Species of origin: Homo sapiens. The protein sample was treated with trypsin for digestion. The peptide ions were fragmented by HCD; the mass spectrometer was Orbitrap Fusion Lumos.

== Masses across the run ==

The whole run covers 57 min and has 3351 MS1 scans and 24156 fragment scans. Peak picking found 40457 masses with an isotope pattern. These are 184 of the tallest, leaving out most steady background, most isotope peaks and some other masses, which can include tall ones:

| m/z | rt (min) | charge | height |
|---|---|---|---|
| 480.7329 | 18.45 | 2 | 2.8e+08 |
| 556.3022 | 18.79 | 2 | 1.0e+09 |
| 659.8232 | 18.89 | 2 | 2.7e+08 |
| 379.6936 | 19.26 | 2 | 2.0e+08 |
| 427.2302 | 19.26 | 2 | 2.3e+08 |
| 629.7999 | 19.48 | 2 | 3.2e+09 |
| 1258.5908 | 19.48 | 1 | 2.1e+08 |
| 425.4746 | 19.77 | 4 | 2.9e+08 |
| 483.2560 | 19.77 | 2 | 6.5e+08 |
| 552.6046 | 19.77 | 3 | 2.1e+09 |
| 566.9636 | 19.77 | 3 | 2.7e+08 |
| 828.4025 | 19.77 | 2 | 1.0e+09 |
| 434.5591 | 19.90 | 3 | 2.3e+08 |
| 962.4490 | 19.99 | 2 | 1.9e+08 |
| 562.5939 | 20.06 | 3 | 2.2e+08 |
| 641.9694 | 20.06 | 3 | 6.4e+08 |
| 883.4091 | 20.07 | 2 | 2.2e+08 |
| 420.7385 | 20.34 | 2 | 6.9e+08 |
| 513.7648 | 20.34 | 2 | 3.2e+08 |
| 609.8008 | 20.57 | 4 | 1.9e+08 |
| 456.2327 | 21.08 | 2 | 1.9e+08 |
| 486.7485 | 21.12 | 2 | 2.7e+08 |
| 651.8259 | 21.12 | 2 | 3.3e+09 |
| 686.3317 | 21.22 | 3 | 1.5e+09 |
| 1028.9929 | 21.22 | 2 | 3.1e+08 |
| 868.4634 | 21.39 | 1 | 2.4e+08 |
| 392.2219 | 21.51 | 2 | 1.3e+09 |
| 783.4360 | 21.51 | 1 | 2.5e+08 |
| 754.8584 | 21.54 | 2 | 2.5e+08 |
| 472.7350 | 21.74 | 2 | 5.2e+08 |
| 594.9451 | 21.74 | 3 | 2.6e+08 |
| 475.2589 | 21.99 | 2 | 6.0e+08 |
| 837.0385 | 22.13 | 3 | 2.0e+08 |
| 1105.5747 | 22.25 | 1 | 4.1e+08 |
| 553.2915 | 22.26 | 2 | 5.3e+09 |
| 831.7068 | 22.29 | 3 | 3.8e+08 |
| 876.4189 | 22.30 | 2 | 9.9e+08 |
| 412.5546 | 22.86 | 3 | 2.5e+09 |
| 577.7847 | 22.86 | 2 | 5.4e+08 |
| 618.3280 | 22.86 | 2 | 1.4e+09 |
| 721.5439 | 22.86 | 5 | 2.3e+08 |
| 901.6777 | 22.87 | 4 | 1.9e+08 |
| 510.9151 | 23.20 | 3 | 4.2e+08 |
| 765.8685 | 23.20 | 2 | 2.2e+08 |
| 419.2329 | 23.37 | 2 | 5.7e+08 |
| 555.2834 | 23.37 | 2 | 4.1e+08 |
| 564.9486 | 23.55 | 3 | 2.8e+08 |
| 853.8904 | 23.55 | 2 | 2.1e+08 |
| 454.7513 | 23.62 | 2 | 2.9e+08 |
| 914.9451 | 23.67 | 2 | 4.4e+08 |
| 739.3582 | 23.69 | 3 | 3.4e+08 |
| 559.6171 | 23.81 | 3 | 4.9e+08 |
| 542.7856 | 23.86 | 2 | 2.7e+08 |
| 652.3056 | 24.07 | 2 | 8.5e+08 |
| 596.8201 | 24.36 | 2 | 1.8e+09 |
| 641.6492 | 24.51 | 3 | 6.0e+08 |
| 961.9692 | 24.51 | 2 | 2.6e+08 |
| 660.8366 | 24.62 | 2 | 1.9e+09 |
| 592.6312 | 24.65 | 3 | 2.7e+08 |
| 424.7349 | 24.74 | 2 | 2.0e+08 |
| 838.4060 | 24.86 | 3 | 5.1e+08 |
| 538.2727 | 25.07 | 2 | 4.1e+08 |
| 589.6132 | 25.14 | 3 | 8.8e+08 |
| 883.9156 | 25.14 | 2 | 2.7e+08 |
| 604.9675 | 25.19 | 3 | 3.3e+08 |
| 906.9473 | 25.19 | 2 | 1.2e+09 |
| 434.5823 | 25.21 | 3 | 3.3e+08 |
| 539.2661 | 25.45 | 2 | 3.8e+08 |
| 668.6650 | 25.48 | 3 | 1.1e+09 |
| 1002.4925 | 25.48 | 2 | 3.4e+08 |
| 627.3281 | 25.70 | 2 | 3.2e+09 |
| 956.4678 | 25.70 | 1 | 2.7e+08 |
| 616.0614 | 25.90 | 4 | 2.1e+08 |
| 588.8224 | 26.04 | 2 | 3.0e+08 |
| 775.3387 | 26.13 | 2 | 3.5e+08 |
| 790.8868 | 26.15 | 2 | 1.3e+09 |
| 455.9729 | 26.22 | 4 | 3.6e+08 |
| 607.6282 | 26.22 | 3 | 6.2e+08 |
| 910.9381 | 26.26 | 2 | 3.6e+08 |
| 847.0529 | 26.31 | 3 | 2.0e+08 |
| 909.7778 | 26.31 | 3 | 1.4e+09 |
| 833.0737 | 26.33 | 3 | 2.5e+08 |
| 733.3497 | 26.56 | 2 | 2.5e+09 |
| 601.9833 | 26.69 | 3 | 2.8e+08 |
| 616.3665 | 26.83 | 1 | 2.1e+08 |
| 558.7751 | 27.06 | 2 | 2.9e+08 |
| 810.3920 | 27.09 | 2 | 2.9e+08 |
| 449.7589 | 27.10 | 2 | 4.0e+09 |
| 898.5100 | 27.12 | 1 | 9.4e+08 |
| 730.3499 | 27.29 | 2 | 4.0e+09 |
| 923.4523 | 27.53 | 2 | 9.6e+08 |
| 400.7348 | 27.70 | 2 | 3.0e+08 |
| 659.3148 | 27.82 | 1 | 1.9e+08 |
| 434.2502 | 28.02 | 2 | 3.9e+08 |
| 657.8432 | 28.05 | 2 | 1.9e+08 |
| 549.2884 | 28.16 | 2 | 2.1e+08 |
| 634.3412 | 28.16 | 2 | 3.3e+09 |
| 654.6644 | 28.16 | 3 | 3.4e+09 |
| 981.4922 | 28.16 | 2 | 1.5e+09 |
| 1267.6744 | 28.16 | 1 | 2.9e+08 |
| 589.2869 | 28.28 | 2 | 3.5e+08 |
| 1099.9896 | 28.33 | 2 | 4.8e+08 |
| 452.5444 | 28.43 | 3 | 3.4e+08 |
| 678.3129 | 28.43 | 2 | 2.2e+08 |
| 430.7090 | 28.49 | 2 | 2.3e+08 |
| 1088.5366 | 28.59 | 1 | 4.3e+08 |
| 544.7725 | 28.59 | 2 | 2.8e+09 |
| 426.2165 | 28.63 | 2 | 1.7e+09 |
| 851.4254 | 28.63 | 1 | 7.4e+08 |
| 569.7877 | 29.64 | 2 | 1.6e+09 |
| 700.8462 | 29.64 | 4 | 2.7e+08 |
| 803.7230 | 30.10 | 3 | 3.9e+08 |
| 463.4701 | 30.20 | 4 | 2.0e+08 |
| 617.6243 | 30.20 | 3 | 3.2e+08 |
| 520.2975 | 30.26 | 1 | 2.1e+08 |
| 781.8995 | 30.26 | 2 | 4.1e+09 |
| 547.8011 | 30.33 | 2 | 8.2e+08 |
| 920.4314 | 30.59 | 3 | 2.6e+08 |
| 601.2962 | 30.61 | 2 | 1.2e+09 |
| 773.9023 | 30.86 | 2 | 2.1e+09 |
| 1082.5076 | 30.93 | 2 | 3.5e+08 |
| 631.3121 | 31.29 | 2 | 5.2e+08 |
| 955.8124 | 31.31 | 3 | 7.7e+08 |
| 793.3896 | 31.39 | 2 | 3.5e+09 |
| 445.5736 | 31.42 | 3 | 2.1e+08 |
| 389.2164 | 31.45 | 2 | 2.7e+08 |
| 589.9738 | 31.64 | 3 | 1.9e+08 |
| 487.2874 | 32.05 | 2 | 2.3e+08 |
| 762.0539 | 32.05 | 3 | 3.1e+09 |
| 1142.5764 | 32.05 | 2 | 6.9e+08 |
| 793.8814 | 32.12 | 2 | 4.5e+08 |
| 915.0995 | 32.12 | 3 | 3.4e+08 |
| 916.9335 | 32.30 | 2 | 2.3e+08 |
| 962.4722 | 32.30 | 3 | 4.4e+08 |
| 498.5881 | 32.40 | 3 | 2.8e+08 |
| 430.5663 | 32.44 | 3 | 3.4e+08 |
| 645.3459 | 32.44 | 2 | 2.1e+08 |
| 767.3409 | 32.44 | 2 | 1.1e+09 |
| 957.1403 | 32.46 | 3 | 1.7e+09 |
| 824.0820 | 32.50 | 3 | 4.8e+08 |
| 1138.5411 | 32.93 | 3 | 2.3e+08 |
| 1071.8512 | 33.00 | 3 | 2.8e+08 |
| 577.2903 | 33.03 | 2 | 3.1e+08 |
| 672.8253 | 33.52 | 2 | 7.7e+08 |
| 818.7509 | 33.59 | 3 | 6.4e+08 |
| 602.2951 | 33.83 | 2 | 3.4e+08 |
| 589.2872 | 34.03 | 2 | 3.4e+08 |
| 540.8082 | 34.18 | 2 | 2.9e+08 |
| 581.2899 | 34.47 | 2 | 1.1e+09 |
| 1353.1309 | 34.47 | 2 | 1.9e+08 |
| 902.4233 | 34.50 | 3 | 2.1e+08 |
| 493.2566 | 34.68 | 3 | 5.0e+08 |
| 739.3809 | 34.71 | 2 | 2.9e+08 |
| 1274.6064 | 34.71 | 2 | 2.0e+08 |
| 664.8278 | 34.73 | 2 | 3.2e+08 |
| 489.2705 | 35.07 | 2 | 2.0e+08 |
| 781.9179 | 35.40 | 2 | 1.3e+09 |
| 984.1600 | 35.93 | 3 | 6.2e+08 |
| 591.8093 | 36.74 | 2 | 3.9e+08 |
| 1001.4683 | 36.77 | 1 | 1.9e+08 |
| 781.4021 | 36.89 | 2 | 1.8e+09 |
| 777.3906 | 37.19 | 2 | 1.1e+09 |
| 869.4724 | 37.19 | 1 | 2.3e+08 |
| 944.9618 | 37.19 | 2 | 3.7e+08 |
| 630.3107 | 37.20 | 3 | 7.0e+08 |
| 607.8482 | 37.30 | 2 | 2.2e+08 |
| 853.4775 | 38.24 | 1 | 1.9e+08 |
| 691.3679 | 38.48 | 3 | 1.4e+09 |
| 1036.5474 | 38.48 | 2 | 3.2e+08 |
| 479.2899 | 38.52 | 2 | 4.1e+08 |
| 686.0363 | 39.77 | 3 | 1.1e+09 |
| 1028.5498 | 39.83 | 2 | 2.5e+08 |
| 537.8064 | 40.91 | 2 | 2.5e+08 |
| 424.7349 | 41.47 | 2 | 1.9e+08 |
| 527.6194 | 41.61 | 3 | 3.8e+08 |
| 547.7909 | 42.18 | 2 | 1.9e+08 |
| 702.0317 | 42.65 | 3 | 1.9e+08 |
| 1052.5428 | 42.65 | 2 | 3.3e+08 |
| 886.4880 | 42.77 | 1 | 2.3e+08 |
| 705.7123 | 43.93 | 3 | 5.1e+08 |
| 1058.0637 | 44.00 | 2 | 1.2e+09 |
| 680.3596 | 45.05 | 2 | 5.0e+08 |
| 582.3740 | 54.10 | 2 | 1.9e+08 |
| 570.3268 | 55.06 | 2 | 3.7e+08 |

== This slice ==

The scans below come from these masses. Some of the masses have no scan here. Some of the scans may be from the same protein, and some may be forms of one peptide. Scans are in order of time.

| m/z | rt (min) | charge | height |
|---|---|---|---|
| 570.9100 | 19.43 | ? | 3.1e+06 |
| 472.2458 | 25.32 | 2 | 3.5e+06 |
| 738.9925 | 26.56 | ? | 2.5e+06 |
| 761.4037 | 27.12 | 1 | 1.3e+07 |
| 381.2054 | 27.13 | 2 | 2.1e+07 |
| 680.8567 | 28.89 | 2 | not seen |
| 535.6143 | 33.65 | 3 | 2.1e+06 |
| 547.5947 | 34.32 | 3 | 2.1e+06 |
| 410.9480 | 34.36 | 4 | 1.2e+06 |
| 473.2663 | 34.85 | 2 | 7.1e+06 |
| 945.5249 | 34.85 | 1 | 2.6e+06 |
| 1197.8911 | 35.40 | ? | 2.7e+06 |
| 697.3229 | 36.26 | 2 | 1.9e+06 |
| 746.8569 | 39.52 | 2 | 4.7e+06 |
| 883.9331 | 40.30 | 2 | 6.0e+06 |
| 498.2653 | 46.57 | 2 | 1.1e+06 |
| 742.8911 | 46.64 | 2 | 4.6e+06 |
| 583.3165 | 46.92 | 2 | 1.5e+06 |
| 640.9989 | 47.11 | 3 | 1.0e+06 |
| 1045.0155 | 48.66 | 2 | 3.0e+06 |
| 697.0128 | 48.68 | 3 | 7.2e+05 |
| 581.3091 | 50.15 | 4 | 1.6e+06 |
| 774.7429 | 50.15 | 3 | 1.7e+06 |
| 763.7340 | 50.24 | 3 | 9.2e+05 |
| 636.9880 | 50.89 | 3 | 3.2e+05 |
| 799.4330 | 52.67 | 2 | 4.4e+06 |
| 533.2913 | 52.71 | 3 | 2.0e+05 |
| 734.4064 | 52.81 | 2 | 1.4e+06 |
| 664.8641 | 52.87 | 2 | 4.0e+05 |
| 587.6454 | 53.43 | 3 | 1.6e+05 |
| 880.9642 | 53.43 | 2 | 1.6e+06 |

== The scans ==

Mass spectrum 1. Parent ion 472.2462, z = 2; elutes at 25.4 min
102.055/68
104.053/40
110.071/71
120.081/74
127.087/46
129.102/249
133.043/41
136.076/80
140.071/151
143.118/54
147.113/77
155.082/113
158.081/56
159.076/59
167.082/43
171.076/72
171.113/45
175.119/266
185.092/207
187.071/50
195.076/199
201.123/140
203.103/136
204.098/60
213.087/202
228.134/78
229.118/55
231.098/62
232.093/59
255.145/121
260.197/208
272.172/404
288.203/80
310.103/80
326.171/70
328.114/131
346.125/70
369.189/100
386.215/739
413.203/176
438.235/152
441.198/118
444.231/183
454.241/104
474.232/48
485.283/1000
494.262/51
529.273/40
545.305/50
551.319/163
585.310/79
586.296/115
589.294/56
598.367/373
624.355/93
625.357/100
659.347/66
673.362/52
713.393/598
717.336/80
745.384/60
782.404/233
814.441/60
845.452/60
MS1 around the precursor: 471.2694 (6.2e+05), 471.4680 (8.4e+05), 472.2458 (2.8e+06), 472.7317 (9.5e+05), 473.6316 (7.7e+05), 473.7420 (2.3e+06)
Possible peptides:
1) ETDLVNPR | 0.99
Identified fragments:
102.055 → a1
175.119 → y1
201.123 → internal DL-CO
203.103 → a2
213.087 → b2-H2O
229.118 → internal DL
231.098 → b2
255.145 → y2-NH3
272.172 → y2
328.114 → b3-H2O
346.125 → b3
369.189 → y3-NH3
386.215 → y3
441.198 → b4-H2O
485.283 → y4
598.367 → y5
713.393 → y6
814.441 → y7

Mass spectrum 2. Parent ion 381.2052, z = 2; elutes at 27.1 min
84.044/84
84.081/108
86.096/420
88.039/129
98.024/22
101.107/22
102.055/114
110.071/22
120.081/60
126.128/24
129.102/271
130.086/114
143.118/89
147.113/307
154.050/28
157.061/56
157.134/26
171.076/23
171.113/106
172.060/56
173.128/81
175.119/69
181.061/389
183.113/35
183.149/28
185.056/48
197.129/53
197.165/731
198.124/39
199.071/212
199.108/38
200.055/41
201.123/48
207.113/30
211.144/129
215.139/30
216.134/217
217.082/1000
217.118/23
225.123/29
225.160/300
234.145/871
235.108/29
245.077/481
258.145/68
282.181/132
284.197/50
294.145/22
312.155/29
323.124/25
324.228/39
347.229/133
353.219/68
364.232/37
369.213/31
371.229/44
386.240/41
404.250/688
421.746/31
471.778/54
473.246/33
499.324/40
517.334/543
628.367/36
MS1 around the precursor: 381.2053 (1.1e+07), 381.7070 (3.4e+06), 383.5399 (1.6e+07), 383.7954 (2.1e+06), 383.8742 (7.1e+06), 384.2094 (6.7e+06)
Possible peptides:
1) DELGLSK | 0.99
Identified fragments:
84.044 → immonium E-H2O
84.081 → immonium K-NH3
86.096 → immonium L/I
88.039 → a1
101.107 → immonium K
102.055 → immonium E
129.102 → y1-H2O
130.086 → y1-NH3
143.118 → internal LG-CO
147.113 → y1
171.113 → internal LG
173.128 → internal LS-CO
183.113 → internal LS-H2O
201.123 → internal LS
216.134 → y2-H2O
217.082 → a2
217.118 → y2-NH3
234.145 → y2
245.077 → b2
258.145 → internal GLS
284.197 → internal LGL
347.229 → y3
371.229 → internal LGLS
386.240 → y4-H2O
404.250 → y4
499.324 → y5-H2O
517.334 → y5
628.367 → y6-H2O

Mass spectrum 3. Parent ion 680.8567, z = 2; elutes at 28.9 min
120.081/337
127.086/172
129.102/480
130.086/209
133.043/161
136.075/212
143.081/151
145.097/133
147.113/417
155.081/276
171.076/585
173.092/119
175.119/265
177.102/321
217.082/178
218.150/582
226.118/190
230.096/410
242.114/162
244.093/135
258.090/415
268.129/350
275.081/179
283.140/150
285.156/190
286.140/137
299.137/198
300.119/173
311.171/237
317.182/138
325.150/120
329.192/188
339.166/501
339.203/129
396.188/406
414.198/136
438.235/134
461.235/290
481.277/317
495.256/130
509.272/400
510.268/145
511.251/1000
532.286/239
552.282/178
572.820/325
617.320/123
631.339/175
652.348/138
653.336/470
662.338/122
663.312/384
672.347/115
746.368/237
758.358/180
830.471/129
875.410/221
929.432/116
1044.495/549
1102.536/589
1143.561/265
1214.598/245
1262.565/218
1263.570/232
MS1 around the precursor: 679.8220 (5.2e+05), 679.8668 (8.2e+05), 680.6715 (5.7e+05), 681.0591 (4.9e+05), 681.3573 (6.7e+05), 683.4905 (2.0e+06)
Possible peptides:
1) TDSNLDRIEVAK | 0.70
Identified fragments:
129.102 → y1-H2O
130.086 → y1-NH3
147.113 → y1
217.082 → b2
218.150 → y2
572.820 → y10^2
672.347 → prec-NH3^2
830.471 → y7
1044.495 → b9
1143.561 → b10
1214.598 → b11

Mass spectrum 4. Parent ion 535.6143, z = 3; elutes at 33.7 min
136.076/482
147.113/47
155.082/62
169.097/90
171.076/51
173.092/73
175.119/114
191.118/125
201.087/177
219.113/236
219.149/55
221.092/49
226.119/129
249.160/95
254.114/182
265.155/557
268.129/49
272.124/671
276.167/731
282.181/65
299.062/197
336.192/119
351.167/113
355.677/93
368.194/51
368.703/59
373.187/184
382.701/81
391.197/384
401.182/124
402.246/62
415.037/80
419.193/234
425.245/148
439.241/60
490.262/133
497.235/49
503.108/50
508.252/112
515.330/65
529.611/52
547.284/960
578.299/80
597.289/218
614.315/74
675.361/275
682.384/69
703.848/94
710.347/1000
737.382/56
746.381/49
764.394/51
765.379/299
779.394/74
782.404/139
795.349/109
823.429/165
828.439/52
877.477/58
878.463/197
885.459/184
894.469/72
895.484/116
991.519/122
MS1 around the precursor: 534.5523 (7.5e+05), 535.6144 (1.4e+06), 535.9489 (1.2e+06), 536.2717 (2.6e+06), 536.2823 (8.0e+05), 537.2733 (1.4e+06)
Possible peptides:
1) QEEKVPAIYGVDTR | 0.99
Identified fragments:
136.076 → immonium Y
169.097 → internal PA
175.119 → y1
221.092 → internal YG
272.124 → internal GVD
276.167 → y2
282.181 → internal PAI
355.677 → y6^2
373.187 → y3-H2O
382.701 → b7-H2O^2
391.197 → y3
439.241 → b8-H2O^2
490.262 → y4
497.235 → b4-H2O
529.611 → prec-H2O^3
547.284 → y5
597.289 → b5-NH3
614.315 → b5
710.347 → y6
764.394 → b7-H2O
765.379 → b7-NH3
782.404 → b7
823.429 → y7
877.477 → b8-H2O
878.463 → b8-NH3
894.469 → y8
895.484 → b8
991.519 → y9

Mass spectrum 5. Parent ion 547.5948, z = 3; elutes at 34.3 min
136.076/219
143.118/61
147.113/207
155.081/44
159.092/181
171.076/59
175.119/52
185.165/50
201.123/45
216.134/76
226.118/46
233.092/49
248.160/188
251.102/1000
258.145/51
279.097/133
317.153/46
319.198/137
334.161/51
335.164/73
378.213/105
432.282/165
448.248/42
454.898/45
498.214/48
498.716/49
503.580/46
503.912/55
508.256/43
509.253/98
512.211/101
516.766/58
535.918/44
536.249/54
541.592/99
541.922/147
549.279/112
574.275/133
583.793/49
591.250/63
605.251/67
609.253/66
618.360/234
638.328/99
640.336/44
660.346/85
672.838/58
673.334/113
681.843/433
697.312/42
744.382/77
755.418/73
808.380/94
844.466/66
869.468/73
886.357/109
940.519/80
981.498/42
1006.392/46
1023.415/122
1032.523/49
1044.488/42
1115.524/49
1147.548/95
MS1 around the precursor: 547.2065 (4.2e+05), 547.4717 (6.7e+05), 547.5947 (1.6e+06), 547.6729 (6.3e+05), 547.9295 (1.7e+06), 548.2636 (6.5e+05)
Possible peptides:
1) DYSKDYNHWLATK | 0.99
Identified fragments:
136.076 → immonium Y
147.113 → y1
159.092 → immonium W
216.134 → internal SK
248.160 → y2
251.102 → a2
279.097 → b2
319.198 → y3
378.213 → y6^2
432.282 → y4
454.898 → y11^3
508.256 → y8-NH3^2
509.253 → y12^3
512.211 → b8^2
516.766 → y8^2
541.592 → prec-H2O^3
541.922 → prec-NH3^3
574.275 → y9^2
605.251 → b9^2
609.253 → b5
618.360 → y5
638.328 → y10^2
672.838 → y11-H2O^2
673.334 → y11-NH3^2
681.843 → y11^2
697.312 → b11^2
755.418 → y6
869.468 → y7
886.357 → b7
1006.392 → b8-NH3
1023.415 → b8
1032.523 → y8
1147.548 → y9

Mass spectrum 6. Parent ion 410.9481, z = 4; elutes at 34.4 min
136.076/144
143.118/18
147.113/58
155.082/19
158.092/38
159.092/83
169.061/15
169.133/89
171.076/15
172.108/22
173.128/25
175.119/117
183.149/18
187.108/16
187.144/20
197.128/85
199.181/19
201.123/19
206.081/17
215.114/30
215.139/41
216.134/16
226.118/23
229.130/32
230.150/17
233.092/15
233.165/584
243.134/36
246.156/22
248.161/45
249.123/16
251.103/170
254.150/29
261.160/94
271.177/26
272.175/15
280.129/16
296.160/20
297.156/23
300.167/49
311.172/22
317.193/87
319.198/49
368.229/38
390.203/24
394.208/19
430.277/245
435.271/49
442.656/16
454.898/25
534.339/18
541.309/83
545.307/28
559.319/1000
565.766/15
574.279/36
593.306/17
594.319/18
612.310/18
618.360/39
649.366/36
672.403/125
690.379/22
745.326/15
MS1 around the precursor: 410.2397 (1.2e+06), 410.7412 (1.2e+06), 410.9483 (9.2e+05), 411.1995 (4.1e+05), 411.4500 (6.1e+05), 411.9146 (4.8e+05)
The same neutral mass as scan 5, in a different charge state and at about the same time. Shared peaks include scan 5's y1, y2, y3, y5, y9^2 and y11^3.
Possible peptides:
1) DYSKDYNHWLATK | 0.85
Identified fragments:
136.076 → immonium Y
147.113 → y1
159.092 → immonium W
230.150 → y2-H2O
248.161 → y2
251.103 → a2
319.198 → y3
454.898 → y11^3
565.766 → y9-NH3^2
574.279 → y9^2
618.360 → y5

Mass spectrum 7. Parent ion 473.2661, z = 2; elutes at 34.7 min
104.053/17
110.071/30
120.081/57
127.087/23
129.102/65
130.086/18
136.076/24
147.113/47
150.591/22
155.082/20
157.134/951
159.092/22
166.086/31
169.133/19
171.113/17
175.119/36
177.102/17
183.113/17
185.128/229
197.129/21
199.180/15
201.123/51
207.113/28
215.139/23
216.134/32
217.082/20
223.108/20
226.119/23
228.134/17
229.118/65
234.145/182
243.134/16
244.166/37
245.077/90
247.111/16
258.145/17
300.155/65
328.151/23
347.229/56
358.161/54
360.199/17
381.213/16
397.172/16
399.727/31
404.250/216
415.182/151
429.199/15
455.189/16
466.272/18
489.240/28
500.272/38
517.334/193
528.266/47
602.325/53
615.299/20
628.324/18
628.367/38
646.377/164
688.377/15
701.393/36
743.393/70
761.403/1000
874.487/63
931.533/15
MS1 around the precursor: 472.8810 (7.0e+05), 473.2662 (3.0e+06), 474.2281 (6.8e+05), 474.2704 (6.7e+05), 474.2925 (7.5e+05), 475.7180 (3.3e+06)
Compared with scan 2, this peptide measures about 184.12 Da heavier. Shared peaks include that scan's y1, y2, y3, y4 and y5. Moved by the same mass: that scan's b2 to 429.199 (b4 here).
Possible peptides:
1) ALDELGLSK | 0.99
Identified fragments:
129.102 → y1-H2O
130.086 → y1-NH3
147.113 → y1
157.134 → a2
171.113 → internal LG
183.113 → internal LS-H2O
185.128 → b2
201.123 → internal LS
215.139 → internal EL-CO
216.134 → y2-H2O
217.082 → internal DE-CO
229.118 → internal LD
234.145 → y2
243.134 → internal EL
245.077 → internal DE
258.145 → internal GLS
300.155 → b3
347.229 → y3
358.161 → internal LDE
404.250 → y4
415.182 → internal DELG
429.199 → b4
517.334 → y5
628.367 → y6-H2O
646.377 → y6
743.393 → y7-H2O
761.403 → y7
874.487 → y8

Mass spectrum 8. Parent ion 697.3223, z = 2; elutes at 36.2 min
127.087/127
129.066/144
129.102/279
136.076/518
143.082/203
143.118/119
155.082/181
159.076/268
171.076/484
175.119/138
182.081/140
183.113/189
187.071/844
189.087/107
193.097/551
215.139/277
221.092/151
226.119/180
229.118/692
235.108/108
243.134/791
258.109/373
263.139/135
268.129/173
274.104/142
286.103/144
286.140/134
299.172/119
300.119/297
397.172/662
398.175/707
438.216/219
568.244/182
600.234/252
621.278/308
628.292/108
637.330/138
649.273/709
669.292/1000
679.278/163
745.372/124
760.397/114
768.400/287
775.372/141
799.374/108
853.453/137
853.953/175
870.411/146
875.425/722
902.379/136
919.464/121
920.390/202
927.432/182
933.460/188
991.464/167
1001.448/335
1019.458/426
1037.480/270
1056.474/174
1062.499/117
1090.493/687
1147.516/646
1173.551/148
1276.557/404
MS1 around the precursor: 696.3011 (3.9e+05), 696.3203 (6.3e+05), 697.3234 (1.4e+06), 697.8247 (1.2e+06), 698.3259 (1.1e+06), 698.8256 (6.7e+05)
Possible peptides:
1) GYSFGHPSSVAGEV | 0.99
Identified fragments:
136.076 → immonium Y
193.097 → a2
221.092 → b2
229.118 → y2-H2O
258.109 → internal AGE
286.140 → y3-H2O
621.278 → a6
649.273 → b6
745.372 → y8
902.379 → b9-H2O
920.390 → b9
991.464 → a10
1001.448 → b10-H2O
1019.458 → b10
1062.499 → a11
1090.493 → b11
1147.516 → b12
1173.551 → y12
1276.557 → b13

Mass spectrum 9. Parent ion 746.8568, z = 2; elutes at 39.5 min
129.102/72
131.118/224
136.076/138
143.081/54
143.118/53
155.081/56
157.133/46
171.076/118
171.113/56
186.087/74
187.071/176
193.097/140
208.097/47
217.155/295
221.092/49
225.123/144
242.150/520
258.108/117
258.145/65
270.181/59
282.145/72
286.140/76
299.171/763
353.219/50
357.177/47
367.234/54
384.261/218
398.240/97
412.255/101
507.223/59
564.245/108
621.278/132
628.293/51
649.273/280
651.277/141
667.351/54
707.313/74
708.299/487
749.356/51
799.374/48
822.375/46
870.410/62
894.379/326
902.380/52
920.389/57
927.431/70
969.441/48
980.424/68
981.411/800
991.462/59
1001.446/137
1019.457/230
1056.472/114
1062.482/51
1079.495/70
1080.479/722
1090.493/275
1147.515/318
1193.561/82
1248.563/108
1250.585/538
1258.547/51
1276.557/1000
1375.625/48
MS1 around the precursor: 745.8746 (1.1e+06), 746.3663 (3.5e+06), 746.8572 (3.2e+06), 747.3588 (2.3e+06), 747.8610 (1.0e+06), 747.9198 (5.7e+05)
Compared with scan 8, the neutral mass is about 99.07 Da heavier. Shared peaks include scan 8's b2, b6, b9, b10, b11, b12 and b13.
Possible peptides:
1) GYSFGHPSSVAGEVV | 0.99
Identified fragments:
136.076 → immonium Y
193.097 → a2
217.155 → y2
221.092 → b2
258.108 → internal AGE
258.145 → internal SVA
286.140 → internal GEV
357.177 → internal VAGE
621.278 → a6
649.273 → b6
902.380 → b9-H2O
920.389 → b9
991.462 → a10
1001.446 → b10-H2O
1019.457 → b10
1090.493 → b11
1147.515 → b12
1248.563 → a13
1258.547 → b13-H2O
1276.557 → b13
1375.625 → b14

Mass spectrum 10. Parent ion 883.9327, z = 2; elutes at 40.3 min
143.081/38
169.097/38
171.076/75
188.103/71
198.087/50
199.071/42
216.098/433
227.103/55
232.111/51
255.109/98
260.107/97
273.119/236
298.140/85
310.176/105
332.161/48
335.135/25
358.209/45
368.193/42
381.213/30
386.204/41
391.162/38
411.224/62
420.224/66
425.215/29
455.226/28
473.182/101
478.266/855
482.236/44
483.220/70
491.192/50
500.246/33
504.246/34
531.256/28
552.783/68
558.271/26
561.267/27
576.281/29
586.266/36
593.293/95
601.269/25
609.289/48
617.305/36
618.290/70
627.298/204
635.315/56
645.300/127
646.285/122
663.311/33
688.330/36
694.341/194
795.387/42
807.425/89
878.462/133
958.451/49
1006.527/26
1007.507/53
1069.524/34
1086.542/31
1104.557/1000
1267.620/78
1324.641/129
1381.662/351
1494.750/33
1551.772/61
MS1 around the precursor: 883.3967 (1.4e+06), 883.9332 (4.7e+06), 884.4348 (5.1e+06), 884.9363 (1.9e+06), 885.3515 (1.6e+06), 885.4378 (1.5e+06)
Possible peptides:
1) NTGLGGYPEAITDPAYK | 0.99
Identified fragments:
169.097 → internal PA
188.103 → a2
198.087 → b2-H2O
199.071 → b2-NH3
216.098 → b2
227.103 → internal PE
255.109 → b3-H2O
273.119 → b3
298.140 → internal PEA
310.176 → y2
332.161 → internal PAY
358.209 → a4
368.193 → b4-H2O
381.213 → y3
386.204 → b4
411.224 → internal PEAI
425.215 → b5-H2O
478.266 → y4
482.236 → b6-H2O
483.220 → b6-NH3
500.246 → b6
552.783 → y10^2
593.293 → y5
627.298 → internal PEAITD
635.315 → a7
645.300 → b7-H2O
646.285 → b7-NH3
663.311 → b7
694.341 → y6
807.425 → y7
878.462 → y8
1007.507 → y9
1086.542 → y10-H2O
1104.557 → y10
1267.620 → y11
1324.641 → y12
1381.662 → y13
1494.750 → y14
1551.772 → y15

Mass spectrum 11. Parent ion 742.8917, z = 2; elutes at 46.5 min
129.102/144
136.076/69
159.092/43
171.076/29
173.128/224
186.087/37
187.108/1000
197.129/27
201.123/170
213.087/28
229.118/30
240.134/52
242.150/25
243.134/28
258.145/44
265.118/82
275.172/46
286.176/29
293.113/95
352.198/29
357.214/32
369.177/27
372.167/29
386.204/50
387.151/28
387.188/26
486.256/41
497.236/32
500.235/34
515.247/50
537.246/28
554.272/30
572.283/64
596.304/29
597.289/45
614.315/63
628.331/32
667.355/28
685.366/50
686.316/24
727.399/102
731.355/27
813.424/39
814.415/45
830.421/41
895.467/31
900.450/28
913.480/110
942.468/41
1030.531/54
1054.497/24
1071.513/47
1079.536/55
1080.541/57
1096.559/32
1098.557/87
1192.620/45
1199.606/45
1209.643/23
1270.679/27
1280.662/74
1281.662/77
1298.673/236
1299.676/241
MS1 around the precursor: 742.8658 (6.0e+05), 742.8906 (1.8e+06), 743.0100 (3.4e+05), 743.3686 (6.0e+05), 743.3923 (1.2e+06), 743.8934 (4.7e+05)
Possible peptides:
1) SLGQWLQEEKVPA | 0.99
Identified fragments:
159.092 → immonium W
173.128 → a2
186.087 → internal GQ
187.108 → y2
197.129 → internal VP
201.123 → b2
240.134 → b3-H2O
242.150 → internal LQ
258.145 → b3
286.176 → y3
357.214 → internal EKV
369.177 → b4-NH3
372.167 → internal GQW
386.204 → b4
387.151 → internal QEE
387.188 → internal EEK
486.256 → internal EEKV
500.235 → internal LQEE
515.247 → internal QEEK
554.272 → b5-H2O
572.283 → b5
667.355 → b6-H2O
685.366 → b6
813.424 → b7
942.468 → b8
1071.513 → b9
1199.606 → b10
1270.679 → a11
1280.662 → b11-H2O
1281.662 → b11-H2O M+1
1298.673 → b11
1299.676 → b11 M+1

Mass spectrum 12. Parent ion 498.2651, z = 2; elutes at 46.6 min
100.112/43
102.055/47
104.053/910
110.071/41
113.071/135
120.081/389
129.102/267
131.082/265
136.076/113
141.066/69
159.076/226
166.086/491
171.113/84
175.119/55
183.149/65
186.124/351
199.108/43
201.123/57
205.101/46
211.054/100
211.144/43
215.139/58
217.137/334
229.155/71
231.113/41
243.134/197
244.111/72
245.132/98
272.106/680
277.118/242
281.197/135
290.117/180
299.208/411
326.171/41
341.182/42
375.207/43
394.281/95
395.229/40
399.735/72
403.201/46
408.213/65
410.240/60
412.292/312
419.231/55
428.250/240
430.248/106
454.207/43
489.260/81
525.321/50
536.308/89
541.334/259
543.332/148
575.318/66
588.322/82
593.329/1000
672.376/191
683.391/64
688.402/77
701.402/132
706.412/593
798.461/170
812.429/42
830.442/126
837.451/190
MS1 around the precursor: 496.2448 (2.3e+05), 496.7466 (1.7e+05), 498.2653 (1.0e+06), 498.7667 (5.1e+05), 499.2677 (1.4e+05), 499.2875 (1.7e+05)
Possible peptides:
1) GTMLGKIEF | 0.99
Identified fragments:
102.055 → immonium E
104.053 → immonium M
120.081 → immonium F
131.082 → a2
141.066 → b2-H2O
159.076 → b2
166.086 → y1
171.113 → internal LG
186.124 → internal GK
215.139 → internal IE-CO
217.137 → internal ML-CO
243.134 → internal IE
245.132 → internal ML
272.106 → b3-H2O
277.118 → y2-H2O
290.117 → b3
299.208 → internal LGK
375.207 → a4
403.201 → b4
408.213 → y3
412.292 → internal LGKI
419.231 → y7^2
428.250 → internal GKIE
430.248 → internal MLGK
489.260 → prec-H2O^2
536.308 → y4
575.318 → y5-H2O
588.322 → b6
593.329 → y5
683.391 → b7-H2O
688.402 → y6-H2O
701.402 → b7
706.412 → y6
812.429 → b8-H2O
830.442 → b8
837.451 → y7

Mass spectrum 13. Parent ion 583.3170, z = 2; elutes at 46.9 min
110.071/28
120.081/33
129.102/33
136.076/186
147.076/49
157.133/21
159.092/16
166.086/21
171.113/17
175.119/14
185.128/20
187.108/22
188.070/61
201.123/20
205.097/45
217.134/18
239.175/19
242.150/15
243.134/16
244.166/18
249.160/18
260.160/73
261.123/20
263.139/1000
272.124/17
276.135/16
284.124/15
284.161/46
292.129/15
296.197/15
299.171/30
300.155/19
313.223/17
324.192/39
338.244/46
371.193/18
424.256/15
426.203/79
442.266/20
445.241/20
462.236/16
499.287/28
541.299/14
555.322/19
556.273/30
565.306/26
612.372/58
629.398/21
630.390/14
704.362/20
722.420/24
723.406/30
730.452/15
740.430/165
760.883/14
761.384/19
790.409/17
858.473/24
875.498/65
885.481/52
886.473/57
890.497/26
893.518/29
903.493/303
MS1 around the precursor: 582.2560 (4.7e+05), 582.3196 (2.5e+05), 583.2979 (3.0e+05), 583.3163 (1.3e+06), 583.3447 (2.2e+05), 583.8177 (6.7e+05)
Possible peptides:
1) KALEGLQYPF | 0.99
Identified fragments:
120.081 → immonium F
136.076 → immonium Y
157.133 → internal AL-CO
166.086 → y1
171.113 → internal GL
185.128 → internal AL
242.150 → internal LQ
243.134 → internal LE
261.123 → internal YP
263.139 → y2
292.129 → internal QY
296.197 → b3-NH3
299.171 → internal GLQ
300.155 → internal LEG
313.223 → b3
371.193 → internal ALEG
424.256 → b4-H2O
426.203 → y3
442.266 → b4
462.236 → internal GLQY
499.287 → b5
612.372 → b6
722.420 → b7-H2O
723.406 → b7-NH3
740.430 → b7
875.498 → a8
885.481 → b8-H2O
886.473 → b8-NH3
903.493 → b8

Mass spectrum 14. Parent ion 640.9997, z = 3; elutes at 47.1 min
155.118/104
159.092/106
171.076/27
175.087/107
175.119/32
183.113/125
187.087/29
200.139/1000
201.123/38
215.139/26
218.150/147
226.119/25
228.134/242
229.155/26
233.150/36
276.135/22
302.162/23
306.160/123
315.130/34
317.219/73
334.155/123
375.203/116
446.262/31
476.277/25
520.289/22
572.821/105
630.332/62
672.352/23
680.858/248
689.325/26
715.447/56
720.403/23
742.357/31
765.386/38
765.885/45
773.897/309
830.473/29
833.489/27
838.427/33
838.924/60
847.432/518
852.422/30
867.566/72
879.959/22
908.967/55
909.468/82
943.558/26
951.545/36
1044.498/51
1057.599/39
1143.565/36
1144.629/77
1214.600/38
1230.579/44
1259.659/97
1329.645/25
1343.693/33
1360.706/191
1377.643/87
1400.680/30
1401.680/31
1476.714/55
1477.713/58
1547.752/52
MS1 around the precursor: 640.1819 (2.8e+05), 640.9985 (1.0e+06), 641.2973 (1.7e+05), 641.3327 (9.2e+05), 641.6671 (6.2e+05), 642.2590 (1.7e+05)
Possible peptides:
1) NIFWTDSNLDRIEVAK | 0.99
Identified fragments:
159.092 → immonium W
200.139 → a2
201.123 → y2-NH3
218.150 → y2
228.134 → b2
306.160 → internal FW-CO
317.219 → y3
334.155 → internal FW
375.203 → b3
446.262 → y4
572.821 → y10^2
630.332 → y11^2
680.858 → y12^2
715.447 → y6
765.386 → y13-NH3^2
765.885 → y13-NH3^2 M+1
773.897 → y13^2
830.473 → y7
838.427 → y14-H2O^2
838.924 → y14-NH3^2
847.432 → y14^2
852.422 → b14^2
943.558 → y8
1057.599 → y9
1144.629 → y10
1259.659 → y11
1343.693 → y12-NH3
1360.706 → y12

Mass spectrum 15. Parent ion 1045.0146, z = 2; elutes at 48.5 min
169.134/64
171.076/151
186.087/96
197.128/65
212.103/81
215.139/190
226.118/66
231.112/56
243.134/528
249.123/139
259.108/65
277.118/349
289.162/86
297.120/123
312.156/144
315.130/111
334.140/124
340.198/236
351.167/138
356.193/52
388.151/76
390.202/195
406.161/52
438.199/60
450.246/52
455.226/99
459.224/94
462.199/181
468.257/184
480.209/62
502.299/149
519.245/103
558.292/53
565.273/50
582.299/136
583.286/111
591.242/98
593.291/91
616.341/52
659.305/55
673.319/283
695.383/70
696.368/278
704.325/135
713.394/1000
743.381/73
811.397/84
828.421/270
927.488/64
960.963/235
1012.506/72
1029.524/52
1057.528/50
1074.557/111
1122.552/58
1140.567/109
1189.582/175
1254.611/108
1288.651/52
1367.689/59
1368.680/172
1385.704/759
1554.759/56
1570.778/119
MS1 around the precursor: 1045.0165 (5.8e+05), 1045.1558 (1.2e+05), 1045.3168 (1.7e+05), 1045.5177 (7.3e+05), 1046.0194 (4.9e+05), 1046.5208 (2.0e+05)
Possible peptides:
1) IEFEGQPVDFVDPNKQNL | 0.99
Identified fragments:
169.134 → internal PV-CO
186.087 → internal GQ
197.128 → internal PV
212.103 → internal PN
215.139 → a2
226.118 → internal QP
243.134 → b2
249.123 → internal EF-CO
259.108 → internal EF-H2O
277.118 → internal EF
297.120 → internal EGQ-H2O
312.156 → internal PVD
315.130 → internal EGQ
334.140 → internal FEG
340.198 → internal PNK
356.193 → y3-H2O
388.151 → internal EFE-H2O
390.202 → b3
406.161 → internal EFE
455.226 → internal DPNK
459.224 → internal PVDF
462.199 → internal FEGQ
468.257 → internal PNKQ
502.299 → y4
519.245 → b4
558.292 → internal PVDFV
582.299 → internal PNKQN
616.341 → y5
673.319 → internal PVDFVD
696.368 → y6-NH3
704.325 → b6
713.394 → y6
811.397 → y7-NH3
828.421 → y7
927.488 → y8
1057.528 → y9-NH3
1074.557 → y9
1189.582 → y10
1288.651 → y11
1367.689 → y12-H2O
1368.680 → y12-NH3
1385.704 → y12
1570.778 → y14

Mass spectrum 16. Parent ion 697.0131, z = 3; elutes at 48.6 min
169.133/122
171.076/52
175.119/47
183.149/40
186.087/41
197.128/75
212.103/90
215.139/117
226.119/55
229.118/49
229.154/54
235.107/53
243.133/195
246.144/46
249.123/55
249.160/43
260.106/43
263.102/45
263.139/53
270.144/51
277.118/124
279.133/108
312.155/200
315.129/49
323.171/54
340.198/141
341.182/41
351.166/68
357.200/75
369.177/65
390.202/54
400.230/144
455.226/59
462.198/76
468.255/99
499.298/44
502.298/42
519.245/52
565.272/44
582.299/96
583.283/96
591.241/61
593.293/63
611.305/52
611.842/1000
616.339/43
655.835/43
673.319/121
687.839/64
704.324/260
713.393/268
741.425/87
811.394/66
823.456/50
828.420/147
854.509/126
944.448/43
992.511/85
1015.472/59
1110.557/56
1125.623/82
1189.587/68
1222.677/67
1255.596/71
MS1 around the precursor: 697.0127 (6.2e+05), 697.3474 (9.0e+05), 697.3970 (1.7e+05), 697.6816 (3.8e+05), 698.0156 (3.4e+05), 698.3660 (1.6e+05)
Same neutral mass as scan 15, in a different charge state and at about the same time. The peaks in common include that scan's b3, b4, b6, y4, y5, y6, y7 and y10.
Possible peptides:
1) IEFEGQPVDFVDPNKQNL | 0.99
Identified fragments:
215.139 → a2
229.118 → y2-NH3
243.133 → b2
246.144 → y2
312.155 → internal PVD
315.129 → internal EGQ
340.198 → internal PNK
357.200 → y6^2
390.202 → b3
455.226 → internal DPNK
462.198 → internal FEGQ
468.255 → internal PNKQ
502.298 → y4
519.245 → b4
582.299 → internal PNKQN
616.339 → y5
673.319 → internal PVDFVD
704.324 → b6
713.393 → y6
811.394 → y7-NH3
828.420 → y7
1015.472 → b9
1189.587 → y10

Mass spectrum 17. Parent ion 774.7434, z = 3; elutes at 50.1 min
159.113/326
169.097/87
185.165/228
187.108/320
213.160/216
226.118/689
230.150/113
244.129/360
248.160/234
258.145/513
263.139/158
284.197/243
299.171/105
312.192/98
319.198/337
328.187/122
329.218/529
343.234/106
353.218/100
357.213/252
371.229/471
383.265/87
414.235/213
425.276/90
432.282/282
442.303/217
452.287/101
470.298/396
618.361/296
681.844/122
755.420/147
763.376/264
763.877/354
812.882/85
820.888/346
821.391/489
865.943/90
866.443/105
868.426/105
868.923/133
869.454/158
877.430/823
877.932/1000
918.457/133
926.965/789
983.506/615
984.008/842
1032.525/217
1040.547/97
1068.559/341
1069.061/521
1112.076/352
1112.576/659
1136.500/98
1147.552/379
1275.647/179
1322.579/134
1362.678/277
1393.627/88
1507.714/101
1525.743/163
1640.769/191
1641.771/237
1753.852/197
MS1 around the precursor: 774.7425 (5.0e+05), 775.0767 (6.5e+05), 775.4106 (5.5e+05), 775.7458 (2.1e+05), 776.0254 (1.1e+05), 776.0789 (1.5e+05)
Against scan 6, the neutral mass is about 681.45 Da heavier. Shared peaks include that scan's y2, y3 and y5.
Possible peptides:
1) VSGLLVLDYSKDYNHWLATK | 0.99
Identified fragments:
159.113 → a2
169.097 → b2-H2O
185.165 → internal LV-CO
187.108 → b2
213.160 → internal LV
226.118 → b3-H2O
230.150 → y2-H2O
244.129 → b3
248.160 → y2
258.145 → internal SGL
284.197 → internal GLL
319.198 → y3
328.187 → internal VLD
329.218 → a4
357.213 → b4
371.229 → internal SGLL
383.265 → internal GLLV
432.282 → y4
442.303 → a5
452.287 → b5-H2O
470.298 → b5
618.361 → y5
681.844 → y11^2
755.420 → y6
763.376 → y12^2
763.877 → y12^2 M+1
820.888 → y13^2
821.391 → y13^2 M+1
868.426 → y14-H2O^2
868.923 → y14-NH3^2
869.454 → y7
877.430 → y14^2
877.932 → y14^2 M+1
918.457 → y15-NH3^2
926.965 → y15^2
983.506 → y16^2
984.008 → y16^2 M+1
1032.525 → y8
1068.559 → y18^2
1069.061 → y18^2 M+1
1112.076 → y19^2
1112.576 → y19^2 M+1
1147.552 → y9
1275.647 → y10
1362.678 → y11
1525.743 → y12
1640.769 → y13
1641.771 → y13 M+1
1753.852 → y14

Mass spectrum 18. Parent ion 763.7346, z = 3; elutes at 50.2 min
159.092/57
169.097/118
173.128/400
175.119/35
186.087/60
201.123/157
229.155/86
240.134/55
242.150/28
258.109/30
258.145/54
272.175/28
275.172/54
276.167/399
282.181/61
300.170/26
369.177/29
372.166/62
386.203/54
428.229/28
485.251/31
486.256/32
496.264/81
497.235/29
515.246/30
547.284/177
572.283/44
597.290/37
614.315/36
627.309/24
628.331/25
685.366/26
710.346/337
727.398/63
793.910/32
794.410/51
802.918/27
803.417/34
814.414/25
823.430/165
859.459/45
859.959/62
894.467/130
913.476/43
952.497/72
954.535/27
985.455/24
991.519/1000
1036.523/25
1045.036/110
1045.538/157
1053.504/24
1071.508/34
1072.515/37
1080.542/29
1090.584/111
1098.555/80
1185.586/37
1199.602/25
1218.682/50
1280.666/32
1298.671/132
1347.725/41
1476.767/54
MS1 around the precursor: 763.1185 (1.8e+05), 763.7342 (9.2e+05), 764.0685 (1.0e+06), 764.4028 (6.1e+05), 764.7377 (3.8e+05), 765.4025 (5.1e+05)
Compared with scan 4, the neutral mass is about 684.36 Da heavier. Recurring here: scan 4's y1, y2, y5, y6, y7, y8 and y9. Moved by the same mass: that scan's b5 to 1298.671 (b11 here).
Possible peptides:
1) SLGQWLQEEKVPAIYGVDTR | 0.99
Identified fragments:
159.092 → immonium W
169.097 → internal PA
173.128 → a2
175.119 → y1
186.087 → internal GQ
201.123 → b2
240.134 → b3-H2O
242.150 → internal LQ
258.109 → internal QE
258.145 → b3
272.175 → internal WL-CO
276.167 → y2
282.181 → internal PAI
300.170 → internal WL
369.177 → b4-NH3
372.166 → internal GQW
386.203 → b4
428.229 → internal QWL
485.251 → internal LGQW
486.256 → internal EEKV
496.264 → y9^2
515.246 → internal QEEK
547.284 → y5
572.283 → b5
685.366 → b6
710.346 → y6
793.910 → y14-H2O^2
794.410 → y14-NH3^2
802.918 → y14^2
803.417 → y14^2 M+1
823.430 → y7
859.459 → y15^2
859.959 → y15^2 M+1
894.467 → y8
952.497 → y16^2
991.519 → y9
1036.523 → y18-NH3^2
1045.036 → y18^2
1045.538 → y18^2 M+1
1053.504 → b9-H2O
1071.508 → b9
1072.515 → b9 M+1
1090.584 → y10
1199.602 → b10
1218.682 → y11
1280.666 → b11-H2O
1298.671 → b11
1347.725 → y12
1476.767 → y13

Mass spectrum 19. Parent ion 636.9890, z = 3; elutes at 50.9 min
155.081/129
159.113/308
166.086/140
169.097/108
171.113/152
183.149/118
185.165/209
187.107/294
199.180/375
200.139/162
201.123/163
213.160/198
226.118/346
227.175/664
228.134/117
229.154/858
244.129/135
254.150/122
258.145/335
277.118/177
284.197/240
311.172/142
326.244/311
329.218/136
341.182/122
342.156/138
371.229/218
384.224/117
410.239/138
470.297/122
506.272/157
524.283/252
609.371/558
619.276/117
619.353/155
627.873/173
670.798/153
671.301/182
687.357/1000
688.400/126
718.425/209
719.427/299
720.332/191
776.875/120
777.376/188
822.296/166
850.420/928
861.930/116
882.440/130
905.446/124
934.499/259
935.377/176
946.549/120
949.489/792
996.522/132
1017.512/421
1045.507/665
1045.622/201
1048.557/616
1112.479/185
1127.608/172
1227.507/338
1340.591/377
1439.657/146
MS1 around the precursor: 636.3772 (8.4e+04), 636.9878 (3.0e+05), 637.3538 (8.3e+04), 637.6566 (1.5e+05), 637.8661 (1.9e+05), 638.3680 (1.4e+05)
Against scan 17, the neutral mass is about 413.26 Da lighter. The peaks in common include scan 17's b2, b3 and b5. Moved by the same mass, divided by the ion's charge: scan 17's y6 to 342.156 (y2 here), y12 to 1112.479 (y8 here), y13 to 1227.507 (y9 here), y14 to 1340.591 (y10 here), y14^2 to 670.798 (y10^2 here).
Possible peptides:
1) VSGLLVLDYSKDYNHW | 0.99
Identified fragments:
159.113 → a2
169.097 → b2-H2O
187.107 → b2
226.118 → b3-H2O
244.129 → b3
342.156 → y2
470.297 → b5
670.798 → y10^2
671.301 → y10^2 M+1
720.332 → y11^2
776.875 → y12^2
777.376 → y12^2 M+1
861.930 → y14^2
905.446 → y15^2
1112.479 → y8
1227.507 → y9
1340.591 → y10
1439.657 → y11

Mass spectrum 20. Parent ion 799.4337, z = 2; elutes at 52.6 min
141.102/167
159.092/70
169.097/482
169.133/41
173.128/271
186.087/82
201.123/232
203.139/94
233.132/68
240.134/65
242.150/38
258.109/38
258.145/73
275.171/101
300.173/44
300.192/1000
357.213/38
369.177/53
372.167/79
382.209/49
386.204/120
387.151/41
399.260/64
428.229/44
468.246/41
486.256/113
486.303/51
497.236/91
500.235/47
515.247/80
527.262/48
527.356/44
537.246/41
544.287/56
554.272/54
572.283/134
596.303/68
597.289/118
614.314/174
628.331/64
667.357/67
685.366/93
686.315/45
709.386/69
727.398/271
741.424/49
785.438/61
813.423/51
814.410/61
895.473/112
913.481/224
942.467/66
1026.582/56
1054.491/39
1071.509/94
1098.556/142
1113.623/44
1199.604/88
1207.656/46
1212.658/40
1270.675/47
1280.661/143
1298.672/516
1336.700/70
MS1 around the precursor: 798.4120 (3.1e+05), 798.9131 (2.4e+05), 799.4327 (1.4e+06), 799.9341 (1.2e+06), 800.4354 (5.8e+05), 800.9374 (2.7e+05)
Compared with scan 11, the neutral mass is about 113.08 Da heavier. Recurring here: scan 11's b4, b5, b6, b7, b8, b9, b10 and b11. Moved by the same mass: scan 11's y2 to 300.192 (y3 here), y3 to 399.260 (y4 here).
Possible peptides:
1) SLGQWLQEEKVPAI | 0.99
Identified fragments:
141.102 → internal PA-CO
159.092 → immonium W
169.097 → internal PA
173.128 → a2
186.087 → internal GQ
201.123 → b2
203.139 → y2
240.134 → b3-H2O
242.150 → internal LQ
258.109 → internal QE
258.145 → b3
300.173 → internal WL
300.192 → y3
357.213 → internal EKV
369.177 → b4-NH3
372.167 → internal GQW
386.204 → b4
387.151 → internal QEE
399.260 → y4
428.229 → internal QWL
486.256 → internal EEKV
500.235 → internal LQEE
515.247 → internal QEEK
527.356 → y5
544.287 → a5
554.272 → b5-H2O
572.283 → b5
667.357 → b6-H2O
685.366 → b6
785.438 → y7
813.423 → b7
942.467 → b8
1026.582 → y9
1054.491 → b9-NH3
1071.509 → b9
1199.604 → b10
1212.658 → y10
1270.675 → a11
1280.661 → b11-H2O
1298.672 → b11

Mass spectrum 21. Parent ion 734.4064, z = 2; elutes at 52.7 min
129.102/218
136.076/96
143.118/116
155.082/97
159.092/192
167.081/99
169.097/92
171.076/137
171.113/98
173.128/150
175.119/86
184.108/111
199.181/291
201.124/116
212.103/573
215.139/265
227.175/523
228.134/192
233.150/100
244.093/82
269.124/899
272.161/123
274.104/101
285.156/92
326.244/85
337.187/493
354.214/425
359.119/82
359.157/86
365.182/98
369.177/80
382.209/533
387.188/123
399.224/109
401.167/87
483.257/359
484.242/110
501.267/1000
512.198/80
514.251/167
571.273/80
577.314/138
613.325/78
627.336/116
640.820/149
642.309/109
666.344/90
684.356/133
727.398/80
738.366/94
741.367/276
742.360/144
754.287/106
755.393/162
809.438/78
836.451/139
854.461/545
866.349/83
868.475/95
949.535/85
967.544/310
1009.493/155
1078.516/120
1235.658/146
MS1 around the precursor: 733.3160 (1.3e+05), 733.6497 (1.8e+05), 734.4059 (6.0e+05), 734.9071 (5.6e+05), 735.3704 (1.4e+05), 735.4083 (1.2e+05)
Possible peptides:
1) ILVQDDLGLPNGLT | 0.90
Identified fragments:
199.181 → a2
215.139 → y2-H2O
227.175 → b2
233.150 → y2
269.124 → internal PNG
272.161 → y3-H2O
285.156 → internal NGL
326.244 → b3
359.119 → internal QDD
382.209 → internal GLPN
387.188 → y4-NH3
399.224 → internal DLGL
401.167 → internal DDLG
483.257 → y5-H2O
484.242 → y5-NH3
501.267 → y5
666.344 → b6-H2O
684.356 → b6
836.451 → b8-H2O
854.461 → b8
949.535 → b9-H2O
967.544 → b9
1235.658 → b12

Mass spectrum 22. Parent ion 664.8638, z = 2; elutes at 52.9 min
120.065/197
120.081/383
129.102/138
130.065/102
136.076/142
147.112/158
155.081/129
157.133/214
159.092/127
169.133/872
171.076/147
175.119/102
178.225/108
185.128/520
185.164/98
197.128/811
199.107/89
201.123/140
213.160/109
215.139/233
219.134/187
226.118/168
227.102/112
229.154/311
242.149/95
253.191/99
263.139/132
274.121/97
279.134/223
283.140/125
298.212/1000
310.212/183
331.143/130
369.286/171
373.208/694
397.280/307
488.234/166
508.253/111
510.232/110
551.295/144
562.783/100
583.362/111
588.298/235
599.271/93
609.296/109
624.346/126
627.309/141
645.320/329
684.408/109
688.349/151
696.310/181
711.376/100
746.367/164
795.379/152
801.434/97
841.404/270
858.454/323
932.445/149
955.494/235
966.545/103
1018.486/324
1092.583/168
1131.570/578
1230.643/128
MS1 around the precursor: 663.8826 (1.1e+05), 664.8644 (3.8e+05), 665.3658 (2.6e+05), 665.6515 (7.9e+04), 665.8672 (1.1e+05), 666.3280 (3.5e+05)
Possible peptides:
1) ALLVWTGPGAGSVT | 0.99
Identified fragments:
120.065 → y1
157.133 → a2
159.092 → immonium W
185.128 → b2
201.123 → y2-H2O
219.134 → y2
226.118 → internal PGA
283.140 → internal GPGA
298.212 → b3
369.286 → a4
397.280 → b4
583.362 → b5
588.298 → y7
627.309 → y8-H2O
645.320 → y8
684.408 → b6
746.367 → y9
932.445 → y10
966.545 → b10
1092.583 → b12-H2O

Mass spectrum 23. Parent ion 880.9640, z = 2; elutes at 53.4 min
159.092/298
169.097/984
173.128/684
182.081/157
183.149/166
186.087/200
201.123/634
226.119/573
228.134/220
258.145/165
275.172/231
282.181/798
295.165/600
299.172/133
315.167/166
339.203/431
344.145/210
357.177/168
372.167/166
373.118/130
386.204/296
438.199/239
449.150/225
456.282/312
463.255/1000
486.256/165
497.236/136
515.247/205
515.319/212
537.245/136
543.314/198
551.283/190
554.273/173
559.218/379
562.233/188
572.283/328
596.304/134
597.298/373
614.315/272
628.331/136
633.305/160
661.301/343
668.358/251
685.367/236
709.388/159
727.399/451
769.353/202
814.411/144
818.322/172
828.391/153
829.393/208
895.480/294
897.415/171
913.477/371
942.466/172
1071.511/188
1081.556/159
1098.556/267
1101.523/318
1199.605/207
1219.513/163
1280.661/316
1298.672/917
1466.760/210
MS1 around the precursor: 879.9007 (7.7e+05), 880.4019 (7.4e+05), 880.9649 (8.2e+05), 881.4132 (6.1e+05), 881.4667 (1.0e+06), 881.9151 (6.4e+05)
Compared with scan 20, the neutral mass is about 163.06 Da heavier. Recurring here: that scan's b3, b4, b5, b6, b8, b9, b10 and b11. Shifted by that mass: that scan's y3 to 463.255 (y4 here).
Possible peptides:
1) SLGQWLQEEKVPAIY | 0.99
Identified fragments:
159.092 → immonium W
173.128 → a2
182.081 → y1
201.123 → b2
258.145 → b3
282.181 → internal PAI
295.165 → y2
299.172 → internal LGQ
372.167 → internal GQW
386.204 → b4
463.255 → y4
486.256 → internal EEKV
515.247 → internal QEEK
554.273 → b5-H2O
572.283 → b5
685.367 → b6
942.466 → b8
1071.511 → b9
1199.605 → b10
1280.661 → b11-H2O
1298.672 → b11
1466.760 → b13

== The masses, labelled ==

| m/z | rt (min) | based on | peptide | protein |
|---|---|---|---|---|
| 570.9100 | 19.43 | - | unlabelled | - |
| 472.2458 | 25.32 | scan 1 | ETDLVNPR | NID1 |
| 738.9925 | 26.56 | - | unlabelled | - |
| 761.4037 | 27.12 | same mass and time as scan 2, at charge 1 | DELGLSK | CPS1 |
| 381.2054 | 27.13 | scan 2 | DELGLSK | CPS1 |
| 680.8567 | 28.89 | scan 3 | TDSNLDRIEVAK (uncertain) | NID1, if the peptide is right |
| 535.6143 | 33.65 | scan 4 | QEEKVPAIYGVDTR | CPS1 |
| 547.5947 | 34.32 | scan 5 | DYSKDYNHWLATK | CPS1 |
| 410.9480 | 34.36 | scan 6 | DYSKDYNHWLATK | CPS1 |
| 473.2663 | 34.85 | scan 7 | ALDELGLSK | CPS1 |
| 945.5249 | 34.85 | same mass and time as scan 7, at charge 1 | ALDELGLSK | CPS1 |
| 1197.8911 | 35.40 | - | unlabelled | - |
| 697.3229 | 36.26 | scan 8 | GYSFGHPSSVAGEV | CPS1 |
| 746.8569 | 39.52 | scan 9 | GYSFGHPSSVAGEVV | CPS1 |
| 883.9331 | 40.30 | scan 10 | NTGLGGYPEAITDPAYK | CPS1 |
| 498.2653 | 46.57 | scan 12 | GTMLGKIEF | CPS1 |
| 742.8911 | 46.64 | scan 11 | SLGQWLQEEKVPA | CPS1 |
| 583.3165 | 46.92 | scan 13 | KALEGLQYPF | NID1 |
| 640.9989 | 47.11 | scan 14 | NIFWTDSNLDRIEVAK | NID1 |
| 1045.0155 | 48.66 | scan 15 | IEFEGQPVDFVDPNKQNL | CPS1 |
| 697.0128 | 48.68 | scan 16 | IEFEGQPVDFVDPNKQNL | CPS1 |
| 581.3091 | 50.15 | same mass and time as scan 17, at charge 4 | VSGLLVLDYSKDYNHWLATK | CPS1 |
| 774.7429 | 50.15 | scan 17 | VSGLLVLDYSKDYNHWLATK | CPS1 |
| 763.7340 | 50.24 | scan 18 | SLGQWLQEEKVPAIYGVDTR | CPS1 |
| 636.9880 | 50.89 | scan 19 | VSGLLVLDYSKDYNHW | CPS1 |
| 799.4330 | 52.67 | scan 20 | SLGQWLQEEKVPAI | CPS1 |
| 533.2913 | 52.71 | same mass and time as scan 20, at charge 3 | SLGQWLQEEKVPAI | CPS1 |
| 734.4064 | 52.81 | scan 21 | ILVQDDLGLPNGLT | NID1 |
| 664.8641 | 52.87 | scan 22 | ALLVWTGPGAGSVT | SLC27A5 |
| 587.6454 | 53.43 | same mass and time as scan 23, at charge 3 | SLGQWLQEEKVPAIY | CPS1 |
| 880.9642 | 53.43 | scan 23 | SLGQWLQEEKVPAIY | CPS1 |

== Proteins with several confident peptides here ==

- Scans 1, 13, 14 and 21: 4 peptides of Nidogen-1 (NID1, P14543). These scans cover residues 1034-1049, 1060-1067, 1102-1115 and 1145-1154 of its 1247 residues. Scan 3 may belong here too.
- Scans 2, 4, 5, 6, 7, 8, 9, 10, 11, 12, 15, 16, 17, 18, 19, 20 and 23: 15 peptides of Carbamoyl-phosphate synthase [ammonia], mitochondrial (CPS1, P31327). These scans cover residues 58-72, 74-90, 111-119, 128-167 and 177-200 of its 1500 residues.